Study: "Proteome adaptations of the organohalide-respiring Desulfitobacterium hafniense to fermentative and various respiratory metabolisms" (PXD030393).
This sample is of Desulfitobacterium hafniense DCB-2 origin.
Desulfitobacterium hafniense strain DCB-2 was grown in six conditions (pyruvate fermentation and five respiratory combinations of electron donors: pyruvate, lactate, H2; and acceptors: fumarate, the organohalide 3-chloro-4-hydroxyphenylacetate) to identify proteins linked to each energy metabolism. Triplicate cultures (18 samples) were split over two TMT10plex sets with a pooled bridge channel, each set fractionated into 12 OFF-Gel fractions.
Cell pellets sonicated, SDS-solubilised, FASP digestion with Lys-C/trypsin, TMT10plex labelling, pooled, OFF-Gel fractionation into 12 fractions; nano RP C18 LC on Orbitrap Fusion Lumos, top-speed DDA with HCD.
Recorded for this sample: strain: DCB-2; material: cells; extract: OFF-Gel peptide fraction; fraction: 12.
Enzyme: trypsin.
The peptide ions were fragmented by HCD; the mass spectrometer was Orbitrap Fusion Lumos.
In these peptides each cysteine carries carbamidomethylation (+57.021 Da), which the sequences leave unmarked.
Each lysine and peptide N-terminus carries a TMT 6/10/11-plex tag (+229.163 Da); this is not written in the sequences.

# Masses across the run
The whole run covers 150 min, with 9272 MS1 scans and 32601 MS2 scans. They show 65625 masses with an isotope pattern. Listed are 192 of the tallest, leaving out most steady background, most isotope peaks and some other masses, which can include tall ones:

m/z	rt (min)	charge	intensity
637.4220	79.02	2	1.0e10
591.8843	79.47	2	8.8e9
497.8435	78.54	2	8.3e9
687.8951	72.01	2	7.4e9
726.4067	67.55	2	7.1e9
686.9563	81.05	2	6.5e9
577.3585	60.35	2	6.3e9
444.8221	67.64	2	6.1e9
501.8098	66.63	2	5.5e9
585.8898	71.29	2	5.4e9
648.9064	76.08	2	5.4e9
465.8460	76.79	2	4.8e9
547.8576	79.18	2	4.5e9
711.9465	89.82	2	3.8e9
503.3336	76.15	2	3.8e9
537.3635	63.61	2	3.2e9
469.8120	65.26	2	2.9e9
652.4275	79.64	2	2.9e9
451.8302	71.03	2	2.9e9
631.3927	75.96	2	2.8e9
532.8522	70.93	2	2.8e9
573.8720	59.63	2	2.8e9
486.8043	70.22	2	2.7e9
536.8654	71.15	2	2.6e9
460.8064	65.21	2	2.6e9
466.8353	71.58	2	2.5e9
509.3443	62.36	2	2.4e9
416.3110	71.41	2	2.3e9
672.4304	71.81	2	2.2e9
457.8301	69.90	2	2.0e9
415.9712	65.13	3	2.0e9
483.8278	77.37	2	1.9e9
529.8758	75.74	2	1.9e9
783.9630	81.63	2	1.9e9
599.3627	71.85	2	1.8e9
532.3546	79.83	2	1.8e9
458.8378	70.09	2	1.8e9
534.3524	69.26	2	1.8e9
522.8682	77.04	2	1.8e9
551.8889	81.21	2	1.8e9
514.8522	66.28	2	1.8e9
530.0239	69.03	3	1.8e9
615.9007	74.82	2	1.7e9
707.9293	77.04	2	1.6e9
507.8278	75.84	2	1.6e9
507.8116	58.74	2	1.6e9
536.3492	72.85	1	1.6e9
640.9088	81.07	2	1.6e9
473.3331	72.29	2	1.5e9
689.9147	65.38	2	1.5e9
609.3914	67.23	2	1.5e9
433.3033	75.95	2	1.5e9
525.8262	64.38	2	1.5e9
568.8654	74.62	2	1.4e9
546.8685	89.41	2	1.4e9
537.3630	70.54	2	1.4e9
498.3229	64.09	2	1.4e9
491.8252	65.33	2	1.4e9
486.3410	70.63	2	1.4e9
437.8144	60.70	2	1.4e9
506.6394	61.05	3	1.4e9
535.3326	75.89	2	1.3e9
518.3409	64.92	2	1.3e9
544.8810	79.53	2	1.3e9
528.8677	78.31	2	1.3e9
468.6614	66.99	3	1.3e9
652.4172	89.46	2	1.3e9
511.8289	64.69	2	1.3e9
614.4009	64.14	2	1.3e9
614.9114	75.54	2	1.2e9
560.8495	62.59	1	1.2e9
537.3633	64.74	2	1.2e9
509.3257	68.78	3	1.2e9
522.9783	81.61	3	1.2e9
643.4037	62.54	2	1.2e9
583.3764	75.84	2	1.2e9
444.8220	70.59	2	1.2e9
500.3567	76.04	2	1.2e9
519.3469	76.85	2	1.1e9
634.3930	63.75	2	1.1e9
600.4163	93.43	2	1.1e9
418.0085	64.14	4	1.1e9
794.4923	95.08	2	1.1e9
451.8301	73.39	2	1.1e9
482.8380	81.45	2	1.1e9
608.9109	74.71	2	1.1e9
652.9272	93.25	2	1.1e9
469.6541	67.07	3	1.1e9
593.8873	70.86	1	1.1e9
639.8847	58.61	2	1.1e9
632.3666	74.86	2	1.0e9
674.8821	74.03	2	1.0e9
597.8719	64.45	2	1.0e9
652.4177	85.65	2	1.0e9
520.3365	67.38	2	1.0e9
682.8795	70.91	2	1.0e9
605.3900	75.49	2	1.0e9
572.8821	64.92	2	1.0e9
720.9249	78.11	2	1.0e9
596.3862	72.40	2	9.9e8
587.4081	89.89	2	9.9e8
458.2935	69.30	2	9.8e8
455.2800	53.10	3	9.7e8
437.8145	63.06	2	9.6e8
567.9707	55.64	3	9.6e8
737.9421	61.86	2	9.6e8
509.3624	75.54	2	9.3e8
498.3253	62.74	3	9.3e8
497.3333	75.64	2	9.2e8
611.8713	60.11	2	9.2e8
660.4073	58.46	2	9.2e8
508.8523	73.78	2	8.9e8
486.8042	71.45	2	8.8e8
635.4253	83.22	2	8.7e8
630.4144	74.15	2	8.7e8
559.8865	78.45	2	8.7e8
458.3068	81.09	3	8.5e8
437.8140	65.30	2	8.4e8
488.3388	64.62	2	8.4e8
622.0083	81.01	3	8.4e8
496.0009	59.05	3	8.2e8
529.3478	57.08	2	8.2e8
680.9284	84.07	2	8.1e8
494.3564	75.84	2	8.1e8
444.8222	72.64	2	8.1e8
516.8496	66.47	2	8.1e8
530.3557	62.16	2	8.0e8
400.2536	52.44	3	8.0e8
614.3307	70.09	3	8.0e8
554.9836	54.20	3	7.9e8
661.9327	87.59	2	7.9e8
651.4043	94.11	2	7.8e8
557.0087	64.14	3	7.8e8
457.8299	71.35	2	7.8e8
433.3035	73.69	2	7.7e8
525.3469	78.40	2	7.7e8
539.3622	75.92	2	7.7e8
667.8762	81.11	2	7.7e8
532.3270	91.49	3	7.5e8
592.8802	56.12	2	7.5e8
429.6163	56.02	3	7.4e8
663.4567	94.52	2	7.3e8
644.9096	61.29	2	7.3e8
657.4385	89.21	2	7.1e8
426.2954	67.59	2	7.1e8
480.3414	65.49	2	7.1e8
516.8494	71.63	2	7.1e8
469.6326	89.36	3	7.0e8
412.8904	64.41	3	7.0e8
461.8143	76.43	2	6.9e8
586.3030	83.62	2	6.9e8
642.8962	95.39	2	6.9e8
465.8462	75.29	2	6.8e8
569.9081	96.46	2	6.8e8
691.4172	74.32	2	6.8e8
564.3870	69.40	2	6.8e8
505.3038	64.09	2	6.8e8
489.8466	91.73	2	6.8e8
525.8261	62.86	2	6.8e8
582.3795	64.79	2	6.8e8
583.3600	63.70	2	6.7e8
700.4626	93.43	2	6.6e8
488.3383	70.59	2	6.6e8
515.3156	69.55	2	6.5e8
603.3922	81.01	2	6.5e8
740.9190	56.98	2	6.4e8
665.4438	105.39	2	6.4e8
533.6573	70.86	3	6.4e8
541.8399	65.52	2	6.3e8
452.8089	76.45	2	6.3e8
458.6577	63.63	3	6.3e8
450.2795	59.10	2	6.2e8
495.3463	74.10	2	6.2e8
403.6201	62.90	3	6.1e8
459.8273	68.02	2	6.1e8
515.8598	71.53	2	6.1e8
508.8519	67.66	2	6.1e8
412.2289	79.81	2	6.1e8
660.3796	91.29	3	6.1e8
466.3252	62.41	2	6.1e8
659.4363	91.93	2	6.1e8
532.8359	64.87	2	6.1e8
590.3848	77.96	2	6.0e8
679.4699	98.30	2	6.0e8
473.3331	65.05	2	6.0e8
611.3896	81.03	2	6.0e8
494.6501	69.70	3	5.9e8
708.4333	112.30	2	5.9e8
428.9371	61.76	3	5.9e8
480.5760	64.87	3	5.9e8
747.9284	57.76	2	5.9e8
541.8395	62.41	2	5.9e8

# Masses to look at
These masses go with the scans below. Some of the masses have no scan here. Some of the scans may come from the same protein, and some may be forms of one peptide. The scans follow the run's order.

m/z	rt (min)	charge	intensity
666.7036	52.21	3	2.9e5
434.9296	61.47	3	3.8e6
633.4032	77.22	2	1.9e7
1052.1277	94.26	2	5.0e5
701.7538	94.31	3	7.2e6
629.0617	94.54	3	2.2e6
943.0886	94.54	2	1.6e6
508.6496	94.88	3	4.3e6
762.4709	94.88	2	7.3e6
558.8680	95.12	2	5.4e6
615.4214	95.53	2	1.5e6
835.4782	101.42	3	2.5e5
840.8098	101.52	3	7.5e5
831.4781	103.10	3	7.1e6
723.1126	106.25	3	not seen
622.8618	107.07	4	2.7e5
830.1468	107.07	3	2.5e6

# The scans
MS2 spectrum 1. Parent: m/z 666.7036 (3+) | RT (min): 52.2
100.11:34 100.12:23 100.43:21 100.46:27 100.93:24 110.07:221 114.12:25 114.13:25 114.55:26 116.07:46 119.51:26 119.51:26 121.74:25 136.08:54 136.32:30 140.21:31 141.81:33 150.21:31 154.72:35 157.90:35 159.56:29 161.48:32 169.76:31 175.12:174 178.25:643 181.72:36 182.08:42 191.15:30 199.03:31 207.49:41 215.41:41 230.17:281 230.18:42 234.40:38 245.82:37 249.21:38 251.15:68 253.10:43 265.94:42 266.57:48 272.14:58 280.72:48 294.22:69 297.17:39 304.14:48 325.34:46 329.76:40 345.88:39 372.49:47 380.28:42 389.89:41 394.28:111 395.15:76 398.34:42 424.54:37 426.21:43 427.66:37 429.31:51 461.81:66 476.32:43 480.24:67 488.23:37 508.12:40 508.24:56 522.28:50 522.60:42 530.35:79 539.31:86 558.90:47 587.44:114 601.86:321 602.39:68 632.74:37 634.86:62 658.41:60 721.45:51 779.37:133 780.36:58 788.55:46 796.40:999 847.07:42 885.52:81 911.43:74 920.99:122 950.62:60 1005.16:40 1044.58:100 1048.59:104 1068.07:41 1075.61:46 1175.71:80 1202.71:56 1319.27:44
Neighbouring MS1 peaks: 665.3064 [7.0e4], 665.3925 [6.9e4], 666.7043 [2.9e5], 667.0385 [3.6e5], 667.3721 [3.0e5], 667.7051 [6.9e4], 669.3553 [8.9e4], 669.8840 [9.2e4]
Matched peaks: y1 (175.12); y4 (539.31); y6 (796.40); y7 (911.43); b1 (587.44); b1²⁺ (294.22); b3²⁺ (394.28); b4 (950.62); b6 (1202.71); b6²⁺ (601.86); y2-NH3 (272.14); y4-NH3 (522.28); y6-NH3 (779.37); internal PCH (395.15); internal PCHL (508.24); H immonium (110.07); Y immonium (136.08); tag ion (230.17)
Possible identities:
1. KVTYHDPCHLNR - 99%
From: Glycolate oxidase iron-sulfur subunit (Dhaf_4517, B8FWM0)

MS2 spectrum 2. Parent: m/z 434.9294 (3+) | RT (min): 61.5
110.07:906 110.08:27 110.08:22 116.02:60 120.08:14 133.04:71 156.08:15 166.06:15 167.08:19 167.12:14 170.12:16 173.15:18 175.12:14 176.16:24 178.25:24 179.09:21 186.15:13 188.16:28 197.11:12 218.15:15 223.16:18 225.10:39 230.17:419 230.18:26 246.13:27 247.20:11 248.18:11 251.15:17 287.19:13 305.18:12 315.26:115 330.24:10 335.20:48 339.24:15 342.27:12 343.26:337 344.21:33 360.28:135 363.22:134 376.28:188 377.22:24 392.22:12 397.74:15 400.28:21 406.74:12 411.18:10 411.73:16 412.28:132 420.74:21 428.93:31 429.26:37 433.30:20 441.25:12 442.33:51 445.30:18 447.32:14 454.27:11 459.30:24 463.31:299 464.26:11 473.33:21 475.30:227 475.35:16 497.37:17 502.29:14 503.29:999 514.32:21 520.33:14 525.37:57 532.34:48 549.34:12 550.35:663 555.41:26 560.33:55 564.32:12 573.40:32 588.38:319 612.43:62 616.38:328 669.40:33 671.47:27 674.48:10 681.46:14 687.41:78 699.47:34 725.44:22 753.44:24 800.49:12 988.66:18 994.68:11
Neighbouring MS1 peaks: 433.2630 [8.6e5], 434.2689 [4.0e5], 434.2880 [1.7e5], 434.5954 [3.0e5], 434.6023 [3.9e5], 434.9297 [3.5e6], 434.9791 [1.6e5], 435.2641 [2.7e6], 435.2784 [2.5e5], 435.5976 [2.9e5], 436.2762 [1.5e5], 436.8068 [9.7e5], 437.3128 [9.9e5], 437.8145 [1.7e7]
Matched peaks: y1 (376.28); y2 (463.31); y3 (550.35); y4 (687.41); y4²⁺ (344.21); y5 (800.49); b1 (343.26); b2 (503.29); b3 (616.38); b4 (753.44); b4²⁺ (377.22); b5²⁺ (420.74); b6²⁺ (464.26); y2-H2O (445.30); y2-H2O²⁺ (223.16); y3-H2O (532.34); y4-H2O (669.40); y4-H2O²⁺ (335.20); b5-H2O²⁺ (411.73); a1 (315.26); a2 (475.30); a3 (588.38); a4 (725.44); p-H2O³⁺ (428.93); internal HS-CO (197.11); internal HS (225.10); internal LH (251.15); internal CLH (411.18); H immonium (110.07); C(cam) immonium (133.04); tag ion (230.17); p-H2O³⁺ iso1 (429.26)
Possible identities:
1. LCLHSSK - 99%
From: GTP 3',8-cyclase (moaA, B8FNT1)

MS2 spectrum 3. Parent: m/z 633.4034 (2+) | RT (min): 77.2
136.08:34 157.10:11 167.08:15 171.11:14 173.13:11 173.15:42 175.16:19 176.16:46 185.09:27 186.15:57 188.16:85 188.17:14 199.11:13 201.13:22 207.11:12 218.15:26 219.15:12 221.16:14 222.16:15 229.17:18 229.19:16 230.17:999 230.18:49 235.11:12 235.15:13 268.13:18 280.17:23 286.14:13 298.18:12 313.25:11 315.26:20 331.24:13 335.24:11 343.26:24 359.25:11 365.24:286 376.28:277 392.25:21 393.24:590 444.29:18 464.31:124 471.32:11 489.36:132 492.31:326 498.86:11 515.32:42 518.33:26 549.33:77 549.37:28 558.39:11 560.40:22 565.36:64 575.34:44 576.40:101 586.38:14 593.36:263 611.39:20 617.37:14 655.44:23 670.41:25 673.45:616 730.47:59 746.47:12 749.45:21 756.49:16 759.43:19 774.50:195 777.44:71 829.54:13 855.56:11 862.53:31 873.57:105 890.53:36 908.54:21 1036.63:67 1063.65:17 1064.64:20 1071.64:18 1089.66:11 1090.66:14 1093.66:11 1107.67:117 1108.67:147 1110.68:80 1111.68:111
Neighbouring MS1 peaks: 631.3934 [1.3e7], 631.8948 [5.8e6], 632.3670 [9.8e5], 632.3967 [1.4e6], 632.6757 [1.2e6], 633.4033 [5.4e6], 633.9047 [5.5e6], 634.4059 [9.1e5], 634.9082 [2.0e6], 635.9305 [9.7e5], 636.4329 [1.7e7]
Matched peaks: y1 (376.28); y2 (489.36); y3 (576.40); y4 (673.45); y5 (774.50); y6 (873.57); b1 (393.24); b2 (492.31); b3 (593.36); b5 (777.44); b6 (890.53); y1-NH3 (359.25); y3-H2O (558.39); y4-H2O (655.44); y5-H2O (756.49); y6-H2O (855.56); b3-H2O (575.34); b5-H2O (759.43); a1 (365.24); a2 (464.31); a3 (565.36); a5 (749.45); a6 (862.53); internal PS-CO (157.10); internal PS-H2O (167.08); internal TP-CO (171.11); internal VT-CO (173.13); internal PS (185.09); internal TP (199.11); internal VT (201.13); internal TPS-H2O (268.13); internal VTP-H2O (280.17); internal TPS (286.14); internal VTP (298.18); Y immonium (136.08); tag ion (230.17)
Possible identities:
1. YVTPSLK - 99%
From: Peptidase C39-like domain-containing protein (Dhaf_4029, B8FT23)

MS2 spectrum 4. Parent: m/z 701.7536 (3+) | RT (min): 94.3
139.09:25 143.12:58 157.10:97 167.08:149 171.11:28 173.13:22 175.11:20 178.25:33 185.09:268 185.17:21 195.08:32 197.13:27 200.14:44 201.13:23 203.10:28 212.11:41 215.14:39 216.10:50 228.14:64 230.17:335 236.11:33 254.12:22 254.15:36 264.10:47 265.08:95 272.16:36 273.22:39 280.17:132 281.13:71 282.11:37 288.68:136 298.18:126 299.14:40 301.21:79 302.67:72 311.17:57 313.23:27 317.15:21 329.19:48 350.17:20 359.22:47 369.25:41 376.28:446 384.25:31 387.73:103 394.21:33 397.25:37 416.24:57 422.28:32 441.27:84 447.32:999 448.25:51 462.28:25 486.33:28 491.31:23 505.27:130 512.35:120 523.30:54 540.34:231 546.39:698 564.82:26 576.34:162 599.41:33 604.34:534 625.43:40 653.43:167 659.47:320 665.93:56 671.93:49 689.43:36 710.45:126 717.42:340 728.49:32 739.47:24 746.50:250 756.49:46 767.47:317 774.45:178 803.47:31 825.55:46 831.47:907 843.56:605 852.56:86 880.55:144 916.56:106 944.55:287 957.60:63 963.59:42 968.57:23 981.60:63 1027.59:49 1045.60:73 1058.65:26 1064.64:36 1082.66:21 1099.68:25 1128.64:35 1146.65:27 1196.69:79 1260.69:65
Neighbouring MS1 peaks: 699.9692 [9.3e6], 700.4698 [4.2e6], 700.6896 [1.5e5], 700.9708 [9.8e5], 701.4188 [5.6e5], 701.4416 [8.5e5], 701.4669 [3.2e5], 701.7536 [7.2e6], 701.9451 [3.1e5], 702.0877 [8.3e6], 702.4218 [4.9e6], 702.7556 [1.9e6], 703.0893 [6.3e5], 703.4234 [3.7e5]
Matched peaks: y1 (376.28); y2 (447.32); y3 (546.39); y4 (659.47); y5 (746.50); y6 (843.56); y6²⁺ (422.28); y7 (957.60); y8 (1058.65); b1 (301.21); b2 (448.25); b3 (505.27); b4 (604.34); b5 (717.42); b6 (774.45); b7 (831.47); b8 (944.55); b9 (1045.60); b10 (1146.65); b11 (1260.69); y5-H2O (728.49); y6-H2O (825.55); b2-CH4SO (384.25); b3-CH4SO (441.27); b4-CH4SO (540.34); b5-CH4SO (653.43); b6-CH4SO (710.45); b7-CH4SO (767.47); b8-CH4SO (880.55); b9-CH4SO (981.60); b9-H2O (1027.59); b10-CH4SO (1082.66); b10-H2O (1128.64); b11-CH4SO (1196.69); a1 (273.22); a4 (576.34); a5 (689.43); a7 (803.47); a8 (916.56); internal IG-CO (143.12); internal GV (157.10); internal PS-H2O (167.08); internal IG (171.11); internal SL-CO (173.13); internal TT-CO (175.11); internal PS (185.09); internal IT-H2O (197.13); internal SL (201.13); internal TT (203.10); internal NP (212.11); internal IT (215.14); internal TN (216.10); internal IGG (228.14); internal GIT-H2O (254.15); internal GIT (272.16); internal PSL-H2O (280.17); internal NPS-H2O (281.13); internal PSL (298.18); internal NPS (299.14); internal TTN (317.15); internal GGIT (329.19); internal PSLV (397.25); tag ion (230.17)
Possible identities:
1. AM[Oxidation]GVIGGITTNPSLVAK - 99%
From: Probable transaldolase (tal, B8FZ81)

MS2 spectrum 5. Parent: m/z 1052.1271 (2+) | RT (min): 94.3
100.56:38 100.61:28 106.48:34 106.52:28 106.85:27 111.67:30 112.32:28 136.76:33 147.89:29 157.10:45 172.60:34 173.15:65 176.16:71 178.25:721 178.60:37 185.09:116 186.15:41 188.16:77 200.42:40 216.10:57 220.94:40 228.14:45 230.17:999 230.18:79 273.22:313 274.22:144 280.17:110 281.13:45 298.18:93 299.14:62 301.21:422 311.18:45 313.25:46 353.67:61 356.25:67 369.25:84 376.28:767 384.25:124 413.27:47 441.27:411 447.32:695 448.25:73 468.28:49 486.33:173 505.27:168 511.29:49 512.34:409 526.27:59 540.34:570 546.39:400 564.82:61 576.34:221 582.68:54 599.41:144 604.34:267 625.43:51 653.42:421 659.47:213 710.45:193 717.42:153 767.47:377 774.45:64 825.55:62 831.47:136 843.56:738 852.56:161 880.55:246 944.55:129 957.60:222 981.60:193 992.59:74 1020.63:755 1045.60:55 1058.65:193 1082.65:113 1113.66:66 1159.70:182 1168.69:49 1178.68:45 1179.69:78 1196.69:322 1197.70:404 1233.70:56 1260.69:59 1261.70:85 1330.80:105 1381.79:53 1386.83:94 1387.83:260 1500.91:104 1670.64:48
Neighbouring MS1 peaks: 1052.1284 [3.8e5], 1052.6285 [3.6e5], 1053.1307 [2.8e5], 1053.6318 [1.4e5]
Same neutral mass as scan 4, at another charge and at about the same time. Shared peaks include that scan's b11, y1, y2, y3, y4, y6, y7 and y8.
Matched peaks: y1 (376.28); y2 (447.32); y3 (546.39); y4 (659.47); y6 (843.56); y7 (957.60); y8 (1058.65); y9 (1159.70); y12 (1386.83); b1 (301.21); b2 (448.25); b3 (505.27); b4 (604.34); b5 (717.42); b6 (774.45); b7 (831.47); b8 (944.55); b9 (1045.60); b11 (1260.69); y6-H2O (825.55); b2-CH4SO (384.25); b3-CH4SO (441.27); b4-CH4SO (540.34); b5-CH4SO (653.42); b6-CH4SO (710.45); b7-CH4SO (767.47); b8-CH4SO (880.55); b9-CH4SO (981.60); b10-CH4SO (1082.65); b11-CH4SO (1196.69); a1 (273.22); a4 (576.34); internal IGG (228.14); internal PSL-H2O (280.17); internal NPS-H2O (281.13); internal PSL (298.18); internal NPS (299.14); internal PSLVA (468.28); tag ion (230.17); b11-CH4SO iso1 (1197.70); b11 iso1 (1261.70)
Possible identities:
1. AM[Oxidation]GVIGGITTNPSLVAK - 99%
From: Probable transaldolase (tal, B8FZ81)

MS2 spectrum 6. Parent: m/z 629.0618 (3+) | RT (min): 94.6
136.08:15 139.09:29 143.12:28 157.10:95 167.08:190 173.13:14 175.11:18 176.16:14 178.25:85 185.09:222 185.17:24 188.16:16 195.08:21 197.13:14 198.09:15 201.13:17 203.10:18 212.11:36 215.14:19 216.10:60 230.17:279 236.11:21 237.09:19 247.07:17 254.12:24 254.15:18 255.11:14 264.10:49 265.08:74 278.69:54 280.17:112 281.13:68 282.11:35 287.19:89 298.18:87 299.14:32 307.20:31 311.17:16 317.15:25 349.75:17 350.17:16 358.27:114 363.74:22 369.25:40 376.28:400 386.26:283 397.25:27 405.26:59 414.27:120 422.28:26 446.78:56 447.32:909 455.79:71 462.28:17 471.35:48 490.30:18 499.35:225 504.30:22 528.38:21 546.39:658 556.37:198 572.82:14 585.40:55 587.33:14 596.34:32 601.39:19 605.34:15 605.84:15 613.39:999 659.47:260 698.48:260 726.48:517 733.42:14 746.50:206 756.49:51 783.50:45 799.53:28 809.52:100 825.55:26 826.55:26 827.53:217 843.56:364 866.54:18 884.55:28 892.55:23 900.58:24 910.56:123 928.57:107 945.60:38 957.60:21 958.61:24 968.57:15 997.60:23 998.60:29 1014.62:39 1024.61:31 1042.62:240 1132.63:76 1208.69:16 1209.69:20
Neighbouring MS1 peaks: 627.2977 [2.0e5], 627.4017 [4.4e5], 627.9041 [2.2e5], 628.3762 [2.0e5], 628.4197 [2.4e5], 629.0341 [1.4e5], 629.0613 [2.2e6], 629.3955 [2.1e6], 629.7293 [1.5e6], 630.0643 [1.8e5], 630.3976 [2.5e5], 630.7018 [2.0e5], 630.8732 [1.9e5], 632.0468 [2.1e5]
Against scan 4, the neutral mass is about 218.08 Da lighter. Recurring here: scan 4's y1, y2, y3, y4, y5, y6, y6²⁺ and y7. Shifted by that mass: scan 4's b3 to 287.19 (b1 here), b4 to 386.26 (b2 here), b5 to 499.35 (b3 here), b6 to 556.37 (b4 here), b7 to 613.39 (b5 here).
Matched peaks: y1 (376.28); y2 (447.32); y3 (546.39); y4 (659.47); y5 (746.50); y6 (843.56); y6²⁺ (422.28); y7 (957.60); b1 (287.19); b2 (386.26); b3 (499.35); b4 (556.37); b5 (613.39); b6 (726.48); b7 (827.53); b8 (928.57); b9 (1042.62); y3-H2O (528.38); y6-H2O (825.55); b7-H2O (809.52); b8-H2O (910.56); b9-H2O (1024.61); b11-H2O (1208.69); a2 (358.27); a3 (471.35); a5 (585.40); a6 (698.48); a7 (799.53); a8 (900.58); a9 (1014.62); internal PS-CO (157.10); internal PS-H2O (167.08); internal SL-CO (173.13); internal TT-CO (175.11); internal PS (185.09); internal IT-H2O (197.13); internal TN-H2O (198.09); internal SL (201.13); internal TT (203.10); internal NP (212.11); internal IT (215.14); internal TN (216.10); internal PSL-H2O (280.17); internal NPS-H2O (281.13); internal PSL (298.18); internal NPS (299.14); internal TTN (317.15); internal PSLV (397.25); tag ion (230.17); y6-H2O iso1 (826.55); y7 iso1 (958.61); b11-H2O iso1 (1209.69)
Possible identities:
1. GVIGGITTNPSLVAK - 99%
From: Probable transaldolase (tal, B8FZ81)

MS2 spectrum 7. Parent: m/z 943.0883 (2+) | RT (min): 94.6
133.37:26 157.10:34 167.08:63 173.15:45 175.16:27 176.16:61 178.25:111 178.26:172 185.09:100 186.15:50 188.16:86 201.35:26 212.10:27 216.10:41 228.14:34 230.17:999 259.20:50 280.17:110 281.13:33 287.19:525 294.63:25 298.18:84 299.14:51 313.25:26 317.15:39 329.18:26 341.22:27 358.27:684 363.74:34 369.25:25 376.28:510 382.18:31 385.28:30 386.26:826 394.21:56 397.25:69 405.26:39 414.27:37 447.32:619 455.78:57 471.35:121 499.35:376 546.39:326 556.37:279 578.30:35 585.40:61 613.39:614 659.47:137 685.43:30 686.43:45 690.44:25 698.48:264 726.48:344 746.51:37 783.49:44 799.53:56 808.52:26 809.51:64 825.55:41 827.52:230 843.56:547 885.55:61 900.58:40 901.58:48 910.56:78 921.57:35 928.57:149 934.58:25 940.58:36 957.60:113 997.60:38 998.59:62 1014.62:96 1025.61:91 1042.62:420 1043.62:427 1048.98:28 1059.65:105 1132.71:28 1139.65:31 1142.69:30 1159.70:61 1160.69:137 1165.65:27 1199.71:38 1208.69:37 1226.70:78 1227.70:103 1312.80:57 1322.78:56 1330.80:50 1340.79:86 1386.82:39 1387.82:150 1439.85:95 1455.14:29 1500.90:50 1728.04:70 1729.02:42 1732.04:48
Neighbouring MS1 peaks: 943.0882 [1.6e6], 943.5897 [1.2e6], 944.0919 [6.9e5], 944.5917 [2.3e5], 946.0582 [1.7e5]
Same neutral mass as scan 6, in a different charge state and at about the same time. Recurring here: that scan's b9, y1, y2, y3, y4, y5, y6 and y7.
Matched peaks: y1 (376.28); y2 (447.32); y3 (546.39); y4 (659.47); y5 (746.51); y6 (843.56); y7 (957.60); y9 (1159.70); y12 (1386.82); b1 (287.19); b2 (386.26); b3 (499.35); b4 (556.37); b5 (613.39); b6 (726.48); b7 (827.52); b8 (928.57); b9 (1042.62); b11 (1226.70); y6-H2O (825.55); y7-NH3 (940.58); b7-H2O (809.51); b8-H2O (910.56); b11-H2O (1208.69); a1 (259.20); a2 (358.27); a3 (471.35); a5 (585.40); a6 (698.48); a7 (799.53); a8 (900.58); a9 (1014.62); internal PS-CO (157.10); internal PS-H2O (167.08); internal PS (185.09); internal NP (212.10); internal TN (216.10); internal IGG (228.14); internal PSL-H2O (280.17); internal NPS-H2O (281.13); internal PSL (298.18); internal NPS (299.14); internal TTN (317.15); internal GGIT (329.18); internal IGGI (341.22); internal PSLV (397.25); tag ion (230.17); b9 iso1 (1043.62); b11 iso1 (1227.70)
Possible identities:
1. GVIGGITTNPSLVAK - 99%
From: Probable transaldolase (tal, B8FZ81)

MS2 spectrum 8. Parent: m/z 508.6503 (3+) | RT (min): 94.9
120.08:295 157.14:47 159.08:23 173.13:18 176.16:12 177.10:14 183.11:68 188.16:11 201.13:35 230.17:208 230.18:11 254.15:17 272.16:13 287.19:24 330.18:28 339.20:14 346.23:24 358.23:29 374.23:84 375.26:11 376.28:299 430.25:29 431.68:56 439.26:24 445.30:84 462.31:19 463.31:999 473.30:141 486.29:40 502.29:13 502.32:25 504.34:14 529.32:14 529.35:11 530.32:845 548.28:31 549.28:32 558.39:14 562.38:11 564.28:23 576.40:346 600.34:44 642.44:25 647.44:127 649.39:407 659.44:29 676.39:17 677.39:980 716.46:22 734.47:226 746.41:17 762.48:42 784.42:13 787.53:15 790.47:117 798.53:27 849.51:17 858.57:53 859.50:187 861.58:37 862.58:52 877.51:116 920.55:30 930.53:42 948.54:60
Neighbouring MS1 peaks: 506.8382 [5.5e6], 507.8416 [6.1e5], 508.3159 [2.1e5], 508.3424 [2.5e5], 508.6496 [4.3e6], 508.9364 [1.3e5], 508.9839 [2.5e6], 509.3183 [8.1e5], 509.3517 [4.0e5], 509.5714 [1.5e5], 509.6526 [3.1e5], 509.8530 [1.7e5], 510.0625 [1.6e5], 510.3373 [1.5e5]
Matched peaks: y1 (376.28); y2 (463.31); y3 (576.40); y4 (647.44); y5 (734.47); b1 (287.19); b2 (374.23); b3 (473.30); b4 (530.32); b5 (677.39); b6 (790.47); b7 (877.51); b8 (948.54); y3-H2O (558.39); y5-H2O (716.46); b7-H2O (859.50); b8-H2O (930.53); a2 (346.23); a3 (445.30); a4 (502.32); a5 (649.39); a6 (762.48); a7 (849.51); a8 (920.55); internal SA (159.08); internal IS-CO (173.13); internal IS-H2O (183.11); internal IS (201.13); internal ISA-H2O (254.15); internal ISA (272.16); F immonium (120.08); tag ion (230.17)
Possible identities:
1. GSVGFISAISK - 99%
From: GTP 3',8-cyclase (moaA, B8FNT1)

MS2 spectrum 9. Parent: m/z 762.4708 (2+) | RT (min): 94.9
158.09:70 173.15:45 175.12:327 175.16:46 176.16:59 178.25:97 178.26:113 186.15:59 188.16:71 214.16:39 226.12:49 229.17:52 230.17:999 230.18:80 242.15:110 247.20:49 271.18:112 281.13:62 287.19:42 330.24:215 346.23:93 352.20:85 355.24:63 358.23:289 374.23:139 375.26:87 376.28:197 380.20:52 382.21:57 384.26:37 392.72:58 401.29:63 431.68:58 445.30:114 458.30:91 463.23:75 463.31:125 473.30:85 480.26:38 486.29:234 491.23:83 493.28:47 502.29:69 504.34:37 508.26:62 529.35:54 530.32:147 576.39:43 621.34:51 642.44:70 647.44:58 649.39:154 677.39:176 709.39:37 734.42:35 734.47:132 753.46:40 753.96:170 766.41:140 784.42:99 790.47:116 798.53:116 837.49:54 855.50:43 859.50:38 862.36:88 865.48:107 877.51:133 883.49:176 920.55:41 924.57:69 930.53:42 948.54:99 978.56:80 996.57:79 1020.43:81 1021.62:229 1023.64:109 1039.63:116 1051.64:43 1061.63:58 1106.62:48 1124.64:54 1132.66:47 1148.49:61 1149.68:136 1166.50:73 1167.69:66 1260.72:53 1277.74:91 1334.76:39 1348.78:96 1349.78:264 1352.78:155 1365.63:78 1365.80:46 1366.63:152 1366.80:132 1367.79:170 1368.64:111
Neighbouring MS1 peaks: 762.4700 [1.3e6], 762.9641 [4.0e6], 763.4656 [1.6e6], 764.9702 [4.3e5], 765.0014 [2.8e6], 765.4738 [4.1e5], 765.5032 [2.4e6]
Same neutral mass as scan 8, at another charge and at about the same time. The peaks in common include that scan's b6, b7, b8, y1, y2, y3, y4 and y5.
Matched peaks: y1 (376.28); y2 (463.31); y3 (576.39); y4 (647.44); y5 (734.47); y8 (1051.64); b1 (287.19); b2 (374.23); b3 (473.30); b4 (530.32); b5 (677.39); b6 (790.47); b7 (877.51); b8 (948.54); b9 (1061.63); b7-H2O (859.50); b8-H2O (930.53); a2 (346.23); a3 (445.30); a5 (649.39); a8 (920.55); p-H2O²⁺ (753.46); p-NH3²⁺ (753.96); tag ion (230.17)
Possible identities:
1. GSVGFISAISK - 99%
From: GTP 3',8-cyclase (moaA, B8FNT1)

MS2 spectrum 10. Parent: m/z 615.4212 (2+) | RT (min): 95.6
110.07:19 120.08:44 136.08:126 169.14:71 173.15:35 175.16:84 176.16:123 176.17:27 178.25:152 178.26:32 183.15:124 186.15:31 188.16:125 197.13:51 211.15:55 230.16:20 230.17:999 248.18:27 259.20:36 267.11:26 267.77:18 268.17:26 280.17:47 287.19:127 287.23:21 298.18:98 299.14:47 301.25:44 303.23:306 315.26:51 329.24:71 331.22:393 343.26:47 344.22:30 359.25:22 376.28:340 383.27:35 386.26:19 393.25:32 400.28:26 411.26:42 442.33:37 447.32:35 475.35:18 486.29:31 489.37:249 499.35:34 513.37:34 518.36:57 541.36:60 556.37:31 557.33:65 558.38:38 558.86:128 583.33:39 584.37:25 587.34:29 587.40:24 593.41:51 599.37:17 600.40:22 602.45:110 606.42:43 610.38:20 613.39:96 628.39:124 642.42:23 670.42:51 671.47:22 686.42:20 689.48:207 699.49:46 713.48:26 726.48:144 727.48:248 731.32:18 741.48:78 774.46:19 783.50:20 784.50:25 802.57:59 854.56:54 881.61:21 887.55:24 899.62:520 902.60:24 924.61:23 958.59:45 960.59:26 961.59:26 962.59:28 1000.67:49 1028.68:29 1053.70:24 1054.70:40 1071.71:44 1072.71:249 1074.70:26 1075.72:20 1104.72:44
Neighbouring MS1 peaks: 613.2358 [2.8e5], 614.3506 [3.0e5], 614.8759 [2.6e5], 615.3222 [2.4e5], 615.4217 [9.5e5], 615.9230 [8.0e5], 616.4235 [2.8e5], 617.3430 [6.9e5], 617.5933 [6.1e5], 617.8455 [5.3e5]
Matched peaks: y1 (376.28); y2 (489.37); y3 (602.45); y4 (689.48); y5 (802.57); y6 (899.62); b1 (331.22); b3 (541.36); b4 (628.39); b5 (741.48); b6 (854.56); y1-NH3 (359.25); y4-H2O (671.47); y6-H2O (881.61); b4-H2O (610.38); a1 (303.23); a2 (400.28); a3 (513.37); a4 (600.40); a5 (713.48); p-H2O²⁺ (606.42); internal PLS-H2O (280.17); internal PLS (298.18); internal PLSI (411.26); tag ion (230.17)
Possible identities:
1. TPLSILK - 45%
2. TPLSLIK - 45%
From: Uncharacterized protein (Dhaf_2619, B8FVD6)

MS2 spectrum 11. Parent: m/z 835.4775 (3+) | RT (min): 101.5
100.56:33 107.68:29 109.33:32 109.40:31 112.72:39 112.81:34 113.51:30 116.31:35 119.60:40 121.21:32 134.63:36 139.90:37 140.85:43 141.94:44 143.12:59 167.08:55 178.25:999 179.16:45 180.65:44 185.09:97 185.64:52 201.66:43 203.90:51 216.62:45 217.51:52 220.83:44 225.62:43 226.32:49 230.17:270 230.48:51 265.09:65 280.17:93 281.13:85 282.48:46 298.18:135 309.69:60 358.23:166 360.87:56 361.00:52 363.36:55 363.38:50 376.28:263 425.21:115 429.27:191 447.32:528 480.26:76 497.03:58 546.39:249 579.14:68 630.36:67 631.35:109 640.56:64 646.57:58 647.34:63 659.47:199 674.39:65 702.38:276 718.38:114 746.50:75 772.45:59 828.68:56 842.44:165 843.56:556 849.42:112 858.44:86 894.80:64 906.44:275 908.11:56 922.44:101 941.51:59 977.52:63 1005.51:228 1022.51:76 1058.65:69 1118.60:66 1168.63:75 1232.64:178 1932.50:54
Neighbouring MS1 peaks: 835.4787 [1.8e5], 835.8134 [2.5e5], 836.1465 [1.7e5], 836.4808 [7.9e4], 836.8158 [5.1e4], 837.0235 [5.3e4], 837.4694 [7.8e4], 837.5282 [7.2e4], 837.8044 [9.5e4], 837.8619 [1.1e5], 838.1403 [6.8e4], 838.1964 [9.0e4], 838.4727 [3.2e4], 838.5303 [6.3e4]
Against scan 5, the neutral mass is about 401.17 Da heavier. Recurring here: that scan's y1, y2, y3, y4, y6 and y8. Moved by the same mass: that scan's b1 to 702.38 (b4 here), b2 to 849.42 (b5 here), b3 to 906.44 (b6 here), b4 to 1005.51 (b7 here), b5 to 1118.60 (b8 here).
Matched peaks: y1 (376.28); y2 (447.32); y3 (546.39); y4 (659.47); y5 (746.50); y6 (843.56); y8 (1058.65); b1 (358.23); b2 (429.27); b3 (631.35); b4 (702.38); b5 (849.42); b6 (906.44); b7 (1005.51); b8 (1118.60); b10 (1232.64); b6-CH4SO (842.44); b7-CH4SO (941.51); a4 (674.39); a7 (977.52); internal PS-H2O (167.08); internal PS (185.09); internal PSL-H2O (280.17); internal PSL (298.18); tag ion (230.17)
Possible identities:
1. QAW[Oxidation]AM[Oxidation]GVIGGITTNPSLVAK - 90%
From: Probable transaldolase (tal, B8FZ81)

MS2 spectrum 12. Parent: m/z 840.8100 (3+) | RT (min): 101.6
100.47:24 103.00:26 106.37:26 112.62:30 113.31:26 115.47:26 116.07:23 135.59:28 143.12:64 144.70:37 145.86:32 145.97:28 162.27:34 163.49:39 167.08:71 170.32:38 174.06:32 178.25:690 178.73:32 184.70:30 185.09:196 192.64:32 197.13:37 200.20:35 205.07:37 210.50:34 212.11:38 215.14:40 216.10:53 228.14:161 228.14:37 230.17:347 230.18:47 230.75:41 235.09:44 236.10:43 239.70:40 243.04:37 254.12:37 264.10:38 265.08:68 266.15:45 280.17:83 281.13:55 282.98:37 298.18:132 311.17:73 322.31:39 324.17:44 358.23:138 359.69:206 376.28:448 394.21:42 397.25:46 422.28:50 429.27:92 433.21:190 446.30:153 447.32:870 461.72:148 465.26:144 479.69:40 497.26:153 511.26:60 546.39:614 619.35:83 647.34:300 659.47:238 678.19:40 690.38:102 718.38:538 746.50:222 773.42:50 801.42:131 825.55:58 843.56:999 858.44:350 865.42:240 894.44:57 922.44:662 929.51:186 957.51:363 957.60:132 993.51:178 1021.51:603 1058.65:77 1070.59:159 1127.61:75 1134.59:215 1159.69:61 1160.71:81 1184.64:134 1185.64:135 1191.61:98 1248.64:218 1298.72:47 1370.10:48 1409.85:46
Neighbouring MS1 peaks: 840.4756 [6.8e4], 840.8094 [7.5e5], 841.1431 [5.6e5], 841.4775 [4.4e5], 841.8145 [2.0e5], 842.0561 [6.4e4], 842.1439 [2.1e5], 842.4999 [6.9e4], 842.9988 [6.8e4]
Relative to scan 11, the neutral mass is about 16.00 Da heavier. The peaks in common include that scan's b2, y1, y2, y3, y4, y5, y6 and y8. Shifted by that mass: that scan's b3 to 647.34, b4 to 718.38, b5 to 865.42, b6 to 922.44, b7 to 1021.51.
Matched peaks: y1 (376.28); y2 (447.32); y3 (546.39); y4 (659.47); y5 (746.50); y6 (843.56); y6²⁺ (422.28); y7 (957.60); y8 (1058.65); y9 (1159.69); b1 (358.23); b2 (429.27); b3 (647.34); b4 (718.38); b5 (865.42); b6 (922.44); b7 (1021.51); b8 (1134.59); b9 (1191.61); b10 (1248.64); y6-H2O (825.55); b5-CH4SO (801.42); b6-CH4SO (858.44); b7-CH4SO (957.51); b8-CH4SO (1070.59); b9-CH4SO (1127.61); b10-CH4SO (1184.64); a3 (619.35); a4 (690.38); a6 (894.44); a7 (993.51); internal PS-H2O (167.08); internal PS (185.09); internal IT-H2O (197.13); internal M[Oxidation]G (205.07); internal NP (212.11); internal IT (215.14); internal TN (216.10); internal IGG (228.14); internal PSL-H2O (280.17); internal PSL (298.18); internal PSLV (397.25); tag ion (230.17); y9 iso1 (1160.71); b10-CH4SO iso1 (1185.64)
Possible identities:
1. QAW[Dioxidation]AM[Oxidation]GVIGGITTNPSLVAK - 90%
From: Probable transaldolase (tal, B8FZ81)

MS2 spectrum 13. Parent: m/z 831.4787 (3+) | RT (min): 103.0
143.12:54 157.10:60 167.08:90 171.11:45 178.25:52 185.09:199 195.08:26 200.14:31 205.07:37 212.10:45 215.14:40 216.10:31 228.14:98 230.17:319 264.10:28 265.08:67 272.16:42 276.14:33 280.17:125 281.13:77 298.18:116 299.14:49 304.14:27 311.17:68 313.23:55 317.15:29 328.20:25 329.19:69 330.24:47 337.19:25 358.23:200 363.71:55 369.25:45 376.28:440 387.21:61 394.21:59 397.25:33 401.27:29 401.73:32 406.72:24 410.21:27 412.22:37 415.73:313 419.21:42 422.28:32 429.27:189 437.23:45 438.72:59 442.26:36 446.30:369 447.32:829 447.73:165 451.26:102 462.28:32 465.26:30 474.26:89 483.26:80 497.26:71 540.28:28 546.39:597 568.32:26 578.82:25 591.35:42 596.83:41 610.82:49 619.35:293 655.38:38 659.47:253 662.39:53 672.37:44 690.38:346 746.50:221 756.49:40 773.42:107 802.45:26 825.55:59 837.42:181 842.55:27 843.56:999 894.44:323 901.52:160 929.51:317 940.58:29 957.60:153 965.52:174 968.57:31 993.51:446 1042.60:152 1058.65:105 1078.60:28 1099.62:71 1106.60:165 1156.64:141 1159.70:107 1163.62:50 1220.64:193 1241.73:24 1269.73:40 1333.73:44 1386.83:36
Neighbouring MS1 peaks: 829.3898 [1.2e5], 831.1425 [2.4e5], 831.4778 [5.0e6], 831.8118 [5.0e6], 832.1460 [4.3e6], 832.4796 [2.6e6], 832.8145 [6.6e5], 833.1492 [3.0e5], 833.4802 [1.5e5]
Compared with scan 11, the neutral mass is about 12.00 Da lighter. The peaks in common include that scan's b2, y1, y2, y3, y4, y5, y6 and y8. Moved by the same mass: that scan's b3 to 619.35, b4 to 690.38, b5 to 837.42, b6 to 894.44, b7 to 993.51.
Matched peaks: y1 (376.28); y2 (447.32); y3 (546.39); y4 (659.47); y4²⁺ (330.24); y5 (746.50); y6 (843.56); y6²⁺ (422.28); y7 (957.60); y8 (1058.65); y9 (1159.70); y12 (1386.83); b1 (358.23); b2 (429.27); b3 (619.35); b4 (690.38); b5 (837.42); b6 (894.44); b7 (993.51); b8 (1106.60); b9 (1163.62); b10 (1220.64); b11 (1333.73); y6-H2O (825.55); y7-NH3 (940.58); b4-H2O (672.37); b5-CH4SO (773.42); b7-CH4SO (929.51); b8-CH4SO (1042.60); b9-CH4SO (1099.62); b10-CH4SO (1156.64); b11-CH4SO (1269.73); a2 (401.27); a3 (591.35); a4 (662.39); a7 (965.52); a8 (1078.60); internal IG-CO (143.12); internal GV (157.10); internal PS-H2O (167.08); internal IG (171.11); internal PS (185.09); internal M[Oxidation]G (205.07); internal NP (212.10); internal IT (215.14); internal TN (216.10); internal IGG (228.14); internal GIT (272.16); internal PSL-H2O (280.17); internal NPS-H2O (281.13); internal PSL (298.18); internal NPS (299.14); internal M[Oxidation]GV (304.14); internal TTN (317.15); internal GGIT (329.19); internal PSLV (397.25); internal NPSL (412.22); tag ion (230.17)
Possible identities:
1. QAW[Trp->Kynurenin]AM[Oxidation]GVIGGITTNPSLVAK - 90%
From: Probable transaldolase (tal, B8FZ81)

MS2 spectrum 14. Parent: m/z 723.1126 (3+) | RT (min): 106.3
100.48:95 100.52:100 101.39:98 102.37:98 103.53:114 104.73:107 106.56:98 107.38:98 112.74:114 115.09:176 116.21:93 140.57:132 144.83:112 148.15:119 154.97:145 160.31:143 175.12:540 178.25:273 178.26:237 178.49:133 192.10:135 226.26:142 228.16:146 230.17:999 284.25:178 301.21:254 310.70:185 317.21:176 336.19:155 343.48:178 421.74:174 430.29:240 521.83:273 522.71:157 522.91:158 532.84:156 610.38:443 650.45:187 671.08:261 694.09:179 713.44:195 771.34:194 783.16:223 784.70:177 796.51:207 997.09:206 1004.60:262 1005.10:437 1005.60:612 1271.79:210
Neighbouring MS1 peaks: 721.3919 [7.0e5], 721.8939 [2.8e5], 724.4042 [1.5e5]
Matched peaks: no ion series assigned
Possible identities: unassigned

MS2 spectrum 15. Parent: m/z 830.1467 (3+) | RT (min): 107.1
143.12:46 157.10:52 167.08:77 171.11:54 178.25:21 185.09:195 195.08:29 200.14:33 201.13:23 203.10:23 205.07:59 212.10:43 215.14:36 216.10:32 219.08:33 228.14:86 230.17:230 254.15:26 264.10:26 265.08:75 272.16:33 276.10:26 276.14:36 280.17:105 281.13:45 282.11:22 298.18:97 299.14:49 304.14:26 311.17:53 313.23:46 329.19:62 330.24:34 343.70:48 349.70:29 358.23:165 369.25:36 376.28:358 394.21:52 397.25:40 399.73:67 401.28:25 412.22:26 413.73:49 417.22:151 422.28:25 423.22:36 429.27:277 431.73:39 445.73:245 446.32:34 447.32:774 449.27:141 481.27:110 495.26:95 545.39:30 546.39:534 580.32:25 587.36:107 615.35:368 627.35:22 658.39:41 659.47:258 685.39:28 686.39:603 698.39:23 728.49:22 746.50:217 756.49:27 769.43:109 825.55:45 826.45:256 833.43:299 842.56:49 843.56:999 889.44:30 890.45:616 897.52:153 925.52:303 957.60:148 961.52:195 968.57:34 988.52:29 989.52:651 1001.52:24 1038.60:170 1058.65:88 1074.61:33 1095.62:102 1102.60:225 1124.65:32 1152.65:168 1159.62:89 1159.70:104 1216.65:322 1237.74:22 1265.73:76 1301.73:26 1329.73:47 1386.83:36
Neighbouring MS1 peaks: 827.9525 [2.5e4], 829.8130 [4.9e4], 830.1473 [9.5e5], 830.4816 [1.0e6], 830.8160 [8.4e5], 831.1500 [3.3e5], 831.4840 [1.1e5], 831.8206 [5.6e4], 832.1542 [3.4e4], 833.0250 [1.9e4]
Against scan 11, the neutral mass is about 15.99 Da lighter. Recurring here: that scan's b2, y1, y2, y3, y4, y5, y6 and y8. Moved by the same mass: that scan's b3 to 615.35, b4 to 686.39, b5 to 833.43, b6 to 890.45, b7 to 989.52.
Matched peaks: y1 (376.28); y2 (447.32); y3 (546.39); y4 (659.47); y4²⁺ (330.24); y5 (746.50); y6 (843.56); y6²⁺ (422.28); y7 (957.60); y8 (1058.65); y9 (1159.70); y12 (1386.83); b1 (358.23); b2 (429.27); b3 (615.35); b4 (686.39); b5 (833.43); b6 (890.45); b7 (989.52); b8 (1102.60); b9 (1159.62); b10 (1216.65); b11 (1329.73); y5-H2O (728.49); y6-H2O (825.55); b5-CH4SO (769.43); b6-CH4SO (826.45); b7-CH4SO (925.52); b8-CH4SO (1038.60); b9-CH4SO (1095.62); b10-CH4SO (1152.65); b11-CH4SO (1265.73); a2 (401.28); a3 (587.36); a4 (658.39); a7 (961.52); a8 (1074.61); a11 (1301.73); internal IG-CO (143.12); internal GV (157.10); internal PS-H2O (167.08); internal IG (171.11); internal PS (185.09); internal SL (201.13); internal TT (203.10); internal M[Oxidation]G (205.07); internal NP (212.10); internal IT (215.14); internal TN (216.10); internal AM[Oxidation] (219.08); internal IGG (228.14); internal GIT-H2O (254.15); internal GIT (272.16); internal AM[Oxidation]G (276.10); internal PSL-H2O (280.17); internal NPS-H2O (281.13); internal PSL (298.18); internal NPS (299.14); internal M[Oxidation]GV (304.14); internal GGIT (329.19); internal PSLV (397.25); internal NPSL (412.22); internal M[Oxidation]GVI (417.22); tag ion (230.17)
Possible identities:
1. QAWAM[Oxidation]GVIGGITTNPSLVAK - 99%
From: Probable transaldolase (tal, B8FZ81)

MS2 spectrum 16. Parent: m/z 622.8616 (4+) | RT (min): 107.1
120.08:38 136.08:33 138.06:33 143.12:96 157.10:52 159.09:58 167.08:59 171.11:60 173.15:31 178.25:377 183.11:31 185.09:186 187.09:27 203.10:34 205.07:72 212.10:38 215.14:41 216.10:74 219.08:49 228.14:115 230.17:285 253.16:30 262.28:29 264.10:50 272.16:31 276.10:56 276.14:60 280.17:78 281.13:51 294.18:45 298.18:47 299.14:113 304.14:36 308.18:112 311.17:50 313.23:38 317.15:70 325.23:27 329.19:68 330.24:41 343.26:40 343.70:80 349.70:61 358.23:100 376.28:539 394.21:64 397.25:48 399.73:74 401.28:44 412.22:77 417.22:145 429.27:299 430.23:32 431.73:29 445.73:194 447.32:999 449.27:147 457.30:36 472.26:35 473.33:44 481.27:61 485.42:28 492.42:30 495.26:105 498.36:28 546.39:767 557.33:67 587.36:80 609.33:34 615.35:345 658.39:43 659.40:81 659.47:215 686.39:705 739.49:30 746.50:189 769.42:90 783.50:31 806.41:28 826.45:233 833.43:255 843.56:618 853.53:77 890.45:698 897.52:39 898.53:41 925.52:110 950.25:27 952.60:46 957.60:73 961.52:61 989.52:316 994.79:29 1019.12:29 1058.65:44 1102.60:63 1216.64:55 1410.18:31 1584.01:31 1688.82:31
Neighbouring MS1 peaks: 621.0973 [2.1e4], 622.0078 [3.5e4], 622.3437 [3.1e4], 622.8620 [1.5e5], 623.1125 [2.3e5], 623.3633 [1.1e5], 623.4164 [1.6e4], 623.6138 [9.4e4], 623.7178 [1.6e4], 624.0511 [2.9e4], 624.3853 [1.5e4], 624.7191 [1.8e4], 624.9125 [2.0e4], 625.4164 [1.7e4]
Same neutral mass as scan 15, at another charge and at about the same time. Shared peaks include that scan's y2, y3, y4, y4²⁺, y5, y6, y7 and y8.
Matched peaks: y1 (376.28); y2 (447.32); y3 (546.39); y4 (659.47); y4²⁺ (330.24); y5 (746.50); y6 (843.56); y7 (957.60); y8 (1058.65); b1 (358.23); b2 (429.27); b3 (615.35); b4 (686.39); b5 (833.43); b6 (890.45); b7 (989.52); b8 (1102.60); b10 (1216.64); b5-CH4SO (769.42); b6-CH4SO (826.45); b7-CH4SO (925.52); a2 (401.28); a3 (587.36); a4 (658.39); a7 (961.52); internal IG-CO (143.12); internal GV (157.10); internal PS-H2O (167.08); internal IG (171.11); internal PS (185.09); internal TT (203.10); internal M[Oxidation]G (205.07); internal NP (212.10); internal IT (215.14); internal TN (216.10); internal AM[Oxidation] (219.08); internal IGG (228.14); internal GIT (272.16); internal AM[Oxidation]G (276.10); internal PSL-H2O (280.17); internal NPS-H2O (281.13); internal PSL (298.18); internal NPS (299.14); internal M[Oxidation]GV (304.14); internal TTN (317.15); internal GGIT (329.19); internal PSLV (397.25); internal NPSL (412.22); internal ITTN (430.23); W immonium (159.09); tag ion (230.17)
Possible identities:
1. QAWAM[Oxidation]GVIGGITTNPSLVAK - 99%
From: Probable transaldolase (tal, B8FZ81)

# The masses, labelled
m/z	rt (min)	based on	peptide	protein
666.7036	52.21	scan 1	KVTYHDPCHLNR	Glycolate oxidase iron-sulfur subunit (B8FWM0)
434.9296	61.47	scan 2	LCLHSSK	moaA
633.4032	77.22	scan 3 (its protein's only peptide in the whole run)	YVTPSLK	Peptidase C39-like domain-containing protein (B8FT23) (rests on one peptide)
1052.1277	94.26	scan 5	AM[Oxidation]GVIGGITTNPSLVAK	tal
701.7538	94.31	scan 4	AM[Oxidation]GVIGGITTNPSLVAK	tal
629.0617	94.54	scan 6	GVIGGITTNPSLVAK	tal
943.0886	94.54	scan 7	GVIGGITTNPSLVAK	tal
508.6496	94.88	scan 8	GSVGFISAISK	moaA
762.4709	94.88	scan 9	GSVGFISAISK	moaA
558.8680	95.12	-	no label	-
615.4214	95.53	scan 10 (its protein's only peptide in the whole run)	TPLSILK (I or L uncertain)	Uncharacterized protein (B8FVD6) (rests on one peptide)
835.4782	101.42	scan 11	QAW[Oxidation]AM[Oxidation]GVIGGITTNPSLVAK	tal
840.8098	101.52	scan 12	QAW[Dioxidation]AM[Oxidation]GVIGGITTNPSLVAK	tal
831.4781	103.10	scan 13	QAW[Trp->Kynurenin]AM[Oxidation]GVIGGITTNPSLVAK	tal
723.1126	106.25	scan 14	no label	-
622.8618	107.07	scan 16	QAWAM[Oxidation]GVIGGITTNPSLVAK	tal
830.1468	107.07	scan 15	QAWAM[Oxidation]GVIGGITTNPSLVAK	tal

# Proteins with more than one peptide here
- Scans 2, 8 and 9: 2 peptides of GTP 3',8-cyclase (moaA, B8FNT1). These scans cover residues 238-248 and 267-273 of its 323 residues.
- Scans 4, 5, 6, 7, 11, 12, 13, 15 and 16: 3 peptides of Probable transaldolase (tal, B8FZ81). These scans cover residues 15-34 of its 213 residues.